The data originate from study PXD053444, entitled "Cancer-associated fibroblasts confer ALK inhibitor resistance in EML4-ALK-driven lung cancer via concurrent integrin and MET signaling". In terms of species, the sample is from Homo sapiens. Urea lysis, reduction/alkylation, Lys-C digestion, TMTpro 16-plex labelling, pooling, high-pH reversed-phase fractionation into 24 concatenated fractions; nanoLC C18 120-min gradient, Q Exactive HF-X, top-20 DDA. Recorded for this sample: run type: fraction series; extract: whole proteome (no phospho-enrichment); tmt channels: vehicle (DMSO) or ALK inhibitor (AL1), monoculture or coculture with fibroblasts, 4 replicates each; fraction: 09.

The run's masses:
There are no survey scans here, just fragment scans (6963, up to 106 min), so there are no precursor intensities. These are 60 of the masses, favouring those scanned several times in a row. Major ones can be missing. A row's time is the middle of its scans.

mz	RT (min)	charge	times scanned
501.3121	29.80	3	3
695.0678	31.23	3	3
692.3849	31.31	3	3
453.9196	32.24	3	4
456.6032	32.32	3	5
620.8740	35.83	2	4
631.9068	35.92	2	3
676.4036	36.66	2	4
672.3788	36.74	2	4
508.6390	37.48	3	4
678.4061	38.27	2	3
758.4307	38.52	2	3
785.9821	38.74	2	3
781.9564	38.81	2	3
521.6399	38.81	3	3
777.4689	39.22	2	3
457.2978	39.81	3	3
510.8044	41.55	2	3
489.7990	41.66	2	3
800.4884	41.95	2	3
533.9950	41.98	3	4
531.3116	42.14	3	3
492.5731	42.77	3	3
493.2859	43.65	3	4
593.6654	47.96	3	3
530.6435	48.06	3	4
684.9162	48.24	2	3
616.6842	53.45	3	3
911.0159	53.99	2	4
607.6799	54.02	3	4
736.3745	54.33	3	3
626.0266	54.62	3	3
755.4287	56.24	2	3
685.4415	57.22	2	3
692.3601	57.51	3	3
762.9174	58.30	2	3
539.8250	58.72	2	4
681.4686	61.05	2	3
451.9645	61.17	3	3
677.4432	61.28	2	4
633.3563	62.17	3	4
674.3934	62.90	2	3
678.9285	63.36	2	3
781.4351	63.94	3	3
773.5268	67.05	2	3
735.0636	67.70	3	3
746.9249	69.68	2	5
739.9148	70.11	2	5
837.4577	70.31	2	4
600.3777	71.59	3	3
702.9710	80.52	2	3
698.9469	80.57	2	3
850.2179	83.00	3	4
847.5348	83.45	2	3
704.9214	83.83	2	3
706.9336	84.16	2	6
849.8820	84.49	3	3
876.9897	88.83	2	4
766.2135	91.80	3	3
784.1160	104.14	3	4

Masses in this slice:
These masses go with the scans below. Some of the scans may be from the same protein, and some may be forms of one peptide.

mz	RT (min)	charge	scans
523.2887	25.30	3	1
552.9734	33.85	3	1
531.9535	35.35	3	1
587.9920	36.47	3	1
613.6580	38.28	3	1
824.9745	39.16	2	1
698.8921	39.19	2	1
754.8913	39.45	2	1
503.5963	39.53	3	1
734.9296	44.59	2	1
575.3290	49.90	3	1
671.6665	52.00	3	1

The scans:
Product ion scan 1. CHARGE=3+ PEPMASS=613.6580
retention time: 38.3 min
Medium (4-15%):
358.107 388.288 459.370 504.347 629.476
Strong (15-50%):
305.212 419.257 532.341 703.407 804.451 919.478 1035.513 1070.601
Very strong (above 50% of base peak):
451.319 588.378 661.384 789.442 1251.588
Ions assigned:
- y1, 451.319
- y2, 588.378
- y3, 703.407
- y4, 804.451
- y5, 919.478
- b1, 419.257
- b2, 532.341
- b3, 661.384
- b4, 789.442
- b6, 1035.513
- b8, 1251.588
- a2, 504.347
- whole tag, 305.212
Top hit: [+304.2071]-NIEQMDTDHK[+304.2071]
Reliability: very high, 99%
Not ruled out: n/a

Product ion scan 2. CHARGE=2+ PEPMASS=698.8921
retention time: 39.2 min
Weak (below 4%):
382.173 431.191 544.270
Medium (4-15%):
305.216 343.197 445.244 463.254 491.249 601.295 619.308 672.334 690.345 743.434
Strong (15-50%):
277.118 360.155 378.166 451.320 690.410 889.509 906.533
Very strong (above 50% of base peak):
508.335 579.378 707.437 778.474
Ions assigned:
- y1, 451.320
- y3, 579.378
- y4, 707.437
- y5, 778.474
- y6, 906.533
- b2, 277.118
- b3, 378.166
- b4, 491.249
- b5, 619.308
- b6, 690.345
- y4-NH3, 690.410
- y6-NH3, 889.509
- b3-H2O, 360.155
- b5-H2O, 601.295
- b6-H2O, 672.334
- a4, 463.254
- internal TLQ, 343.197
- whole tag, 305.216
Top hit: FETLQAQAGK[+304.2071]
Reliability: very high, 99%
Not ruled out: n/a

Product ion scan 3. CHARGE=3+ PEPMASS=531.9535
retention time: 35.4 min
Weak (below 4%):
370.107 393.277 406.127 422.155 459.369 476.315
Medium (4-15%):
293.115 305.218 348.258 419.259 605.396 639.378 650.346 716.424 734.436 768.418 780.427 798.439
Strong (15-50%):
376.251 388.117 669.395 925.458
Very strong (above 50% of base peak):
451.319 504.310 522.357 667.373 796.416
Ions assigned:
- y1, 451.319
- y2, 522.357
- y3, 669.395
- y4, 798.439
- b1, 376.251
- b2, 504.310
- b3, 667.373
- b4, 796.416
- b5, 925.458
- y3-CH4SO, 605.396
- y4-CH4SO, 734.436
- y4-H2O, 780.427
- b3-NH3, 650.346
- a1, 348.258
- a2, 476.315
- a3, 639.378
- a4, 768.418
- internal YE, 293.115
- internal EEM[+15.9949]-H2O, 388.117
- internal EEM[+15.9949], 406.127
- internal YEE, 422.155
Top hit: [+304.2071]-AQYEEM[+15.9949]AK[+304.2071]
Reliability: very high, 99%
Not ruled out: n/a

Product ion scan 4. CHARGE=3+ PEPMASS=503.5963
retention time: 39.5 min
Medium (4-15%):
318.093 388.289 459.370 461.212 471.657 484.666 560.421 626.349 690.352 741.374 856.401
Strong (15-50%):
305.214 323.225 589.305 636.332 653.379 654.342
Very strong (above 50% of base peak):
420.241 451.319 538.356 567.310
Ions assigned:
- y1, 451.319
- y2, 538.356
- y3, 653.379
- b1, 420.241
- b2, 567.310
- b3, 654.342
- b4, 741.374
- b5, 856.401
- b3-H2O, 636.332
- a3, 626.349
- internal SDD, 318.093
- whole tag, 305.214
Top hit: [+304.2071]-DFSSDDSK[+304.2071]
Reliability: very high, 99%
Not ruled out: n/a

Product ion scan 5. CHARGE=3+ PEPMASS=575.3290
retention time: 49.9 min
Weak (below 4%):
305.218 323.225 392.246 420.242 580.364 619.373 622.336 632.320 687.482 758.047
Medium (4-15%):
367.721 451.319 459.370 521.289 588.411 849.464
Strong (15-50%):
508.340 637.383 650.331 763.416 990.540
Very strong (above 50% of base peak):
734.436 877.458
Ions assigned:
- y1, 451.319
- y2, 508.340
- y3, 637.383
- y4, 734.436
- y4^2, 367.721
- b1, 392.246
- b2, 521.289
- b3, 650.331
- b4, 763.416
- b5, 877.458
- b6, 990.540
- y3-H2O, 619.373
- b3-H2O, 632.320
- a3, 622.336
- a5, 849.464
Top hit: [+304.2071]-SEELNLPEGK[+304.2071]
Reliability: very high, 99%
Not ruled out: n/a

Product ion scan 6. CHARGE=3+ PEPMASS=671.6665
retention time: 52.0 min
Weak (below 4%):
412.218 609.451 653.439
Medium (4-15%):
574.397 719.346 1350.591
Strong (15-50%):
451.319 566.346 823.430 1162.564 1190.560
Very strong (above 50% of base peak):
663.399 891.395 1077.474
Ions assigned:
- y1, 451.319
- y2, 566.346
- y3, 663.399
- y4, 823.430
- y4^2, 412.218
- b6, 719.346
- b8, 891.395
- b9, 1077.474
- b10, 1190.560
- b11, 1350.591
- a10, 1162.564
Top hit: NFRVSDGDWIC[+57.0215]PDK[+304.2071]
Reliability: very high, 99%
Not ruled out: n/a

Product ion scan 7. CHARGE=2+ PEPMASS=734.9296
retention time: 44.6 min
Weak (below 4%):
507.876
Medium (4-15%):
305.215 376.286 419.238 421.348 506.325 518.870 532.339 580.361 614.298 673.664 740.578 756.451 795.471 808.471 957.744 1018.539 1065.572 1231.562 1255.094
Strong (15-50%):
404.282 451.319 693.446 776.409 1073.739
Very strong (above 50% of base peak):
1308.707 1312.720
Ions assigned:
- y1, 451.319
- y2, 580.361
- y3, 693.446
- y4, 808.471
- y7, 1065.572
- b1, 404.282
- b3, 532.339
- b5, 776.409
- b7, 1018.539
- a1, 376.286
- whole tag, 305.215
Top hit: [+304.2071]-VGAEDIEK[+304.2071]
Reliability: very high, 99%
Not ruled out: n/a

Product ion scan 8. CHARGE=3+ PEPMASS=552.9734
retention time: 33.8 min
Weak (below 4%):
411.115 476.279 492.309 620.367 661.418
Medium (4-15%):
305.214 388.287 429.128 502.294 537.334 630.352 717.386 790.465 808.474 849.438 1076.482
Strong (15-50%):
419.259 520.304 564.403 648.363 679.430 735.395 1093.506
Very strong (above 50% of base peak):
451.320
Ions assigned:
- y1, 451.320
- y2, 564.403
- y3, 679.430
- y4, 808.474
- b1, 419.259
- b2, 520.304
- b3, 648.363
- b4, 735.395
- b5, 849.438
- b7, 1093.506
- y3-H2O, 661.418
- y4-H2O, 790.465
- b2-H2O, 502.294
- b3-H2O, 630.352
- b4-H2O, 717.386
- b7-NH3, 1076.482
- a2, 492.309
- a3, 620.367
- whole tag, 305.214
Top hit: [+304.2071]-NTQSNEDLK[+304.2071]
Reliability: very high, 99%
Not ruled out: n/a

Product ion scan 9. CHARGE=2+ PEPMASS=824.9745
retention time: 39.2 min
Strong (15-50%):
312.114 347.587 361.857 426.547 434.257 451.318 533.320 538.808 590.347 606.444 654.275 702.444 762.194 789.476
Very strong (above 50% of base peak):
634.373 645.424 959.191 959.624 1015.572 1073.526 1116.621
Ions assigned:
- y1, 451.318
- y3, 645.424
- y4, 702.444
- y5, 789.476
- y7, 1015.572
- y8, 1116.621
- b1, 434.257
- b2, 533.320
- b3, 634.373
Top hit: [+304.2071]-EVTPESGPPK[+304.2071]
Reliability: very high, 99%
Not ruled out: n/a

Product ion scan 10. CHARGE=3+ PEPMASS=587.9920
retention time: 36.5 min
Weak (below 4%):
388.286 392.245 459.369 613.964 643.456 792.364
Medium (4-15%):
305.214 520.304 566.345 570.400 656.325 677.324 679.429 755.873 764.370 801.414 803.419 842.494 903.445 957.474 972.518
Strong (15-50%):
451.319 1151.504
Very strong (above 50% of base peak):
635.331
Ions assigned:
- y1, 451.319
- y2, 566.345
- y3, 679.429
- y4, 842.494
- b1, 392.245
- b2, 520.304
- b3, 635.331
- b4, 764.370
- b8^2, 656.325
- b5-NH3, 903.445
- whole tag, 305.214
Top hit: [+304.2071]-SQDERYIDK[+304.2071]
Reliability: very high, 99%
Not ruled out: n/a

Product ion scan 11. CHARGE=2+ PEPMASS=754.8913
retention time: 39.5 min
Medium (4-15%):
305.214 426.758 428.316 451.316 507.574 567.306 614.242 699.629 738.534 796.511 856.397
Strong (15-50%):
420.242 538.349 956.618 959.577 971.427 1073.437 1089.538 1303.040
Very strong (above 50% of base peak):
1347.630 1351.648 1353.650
The same neutral mass as scan 4, in a different charge state and at about the same time. Shared peaks include scan 4's b1, b2, b5, y1 and y2.
Ions assigned:
- y1, 451.316
- y2, 538.349
- y7, 1089.538
- b1, 420.242
- b2, 567.306
- b5, 856.397
- b6, 971.427
- whole tag, 305.214
Top hit: [+304.2071]-DFSSDDSK[+304.2071]
Reliability: very high, 99%
Not ruled out: n/a

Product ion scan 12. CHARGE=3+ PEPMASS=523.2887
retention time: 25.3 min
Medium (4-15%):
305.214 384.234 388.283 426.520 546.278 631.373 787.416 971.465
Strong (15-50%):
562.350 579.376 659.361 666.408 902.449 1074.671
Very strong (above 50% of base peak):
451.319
Ions assigned:
- y1, 451.319
- y2, 579.376
- y3, 666.408
- b3, 384.234
- b5, 659.361
- b6, 787.416
- b7, 902.449
- y2-NH3, 562.350
- b8-H2O, 971.465
- internal NRFQ, 546.278
- whole tag, 305.214
Top hit: LNRFQQDSQK[+304.2071]
Reliability: very high, 99%
Not ruled out: n/a

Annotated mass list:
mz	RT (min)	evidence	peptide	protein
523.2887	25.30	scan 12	LNRFQQDSQK[+304.2071]	ACAP2
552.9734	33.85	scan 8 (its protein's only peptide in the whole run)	[+304.2071]-NTQSNEDLK[+304.2071]	GOLGA2 (rests on one peptide)
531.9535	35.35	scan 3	[+304.2071]-AQYEEM[+15.9949]AK[+304.2071]	KRT7 (or a close relative)
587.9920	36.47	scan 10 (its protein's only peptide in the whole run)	[+304.2071]-SQDERYIDK[+304.2071]	CACNA2D1 (rests on one peptide)
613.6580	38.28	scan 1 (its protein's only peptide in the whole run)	[+304.2071]-NIEQMDTDHK[+304.2071]	TRIP11 (rests on one peptide)
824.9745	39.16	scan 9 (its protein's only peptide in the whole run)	[+304.2071]-EVTPESGPPK[+304.2071]	NOP2 (rests on one peptide)
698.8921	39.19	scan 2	FETLQAQAGK[+304.2071]	KRT7 (or a close relative)
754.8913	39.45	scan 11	[+304.2071]-DFSSDDSK[+304.2071]	ACAP2
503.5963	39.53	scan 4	[+304.2071]-DFSSDDSK[+304.2071]	ACAP2
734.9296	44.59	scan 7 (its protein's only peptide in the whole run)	[+304.2071]-VGAEDIEK[+304.2071]	TNFRSF11B (rests on one peptide)
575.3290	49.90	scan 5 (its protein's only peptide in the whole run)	[+304.2071]-SEELNLPEGK[+304.2071]	MYO18A (rests on one peptide)
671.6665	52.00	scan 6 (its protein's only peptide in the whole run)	NFRVSDGDWIC[+57.0215]PDK[+304.2071]	ZRANB2 (rests on one peptide)

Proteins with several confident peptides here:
- Scans 2 and 3: 2 peptides of Keratin, type II cytoskeletal 7 (KRT7, P08729). These scans cover residues 266-273 and 287-296 of its 469 residues.
- Scans 4, 11 and 12: 2 peptides of Arf-GAP with coiled-coil, ANK repeat and PH domain-containing protein 2 (ACAP2, Q15057). These scans cover residues 249-256 and 768-777 of its 778 residues.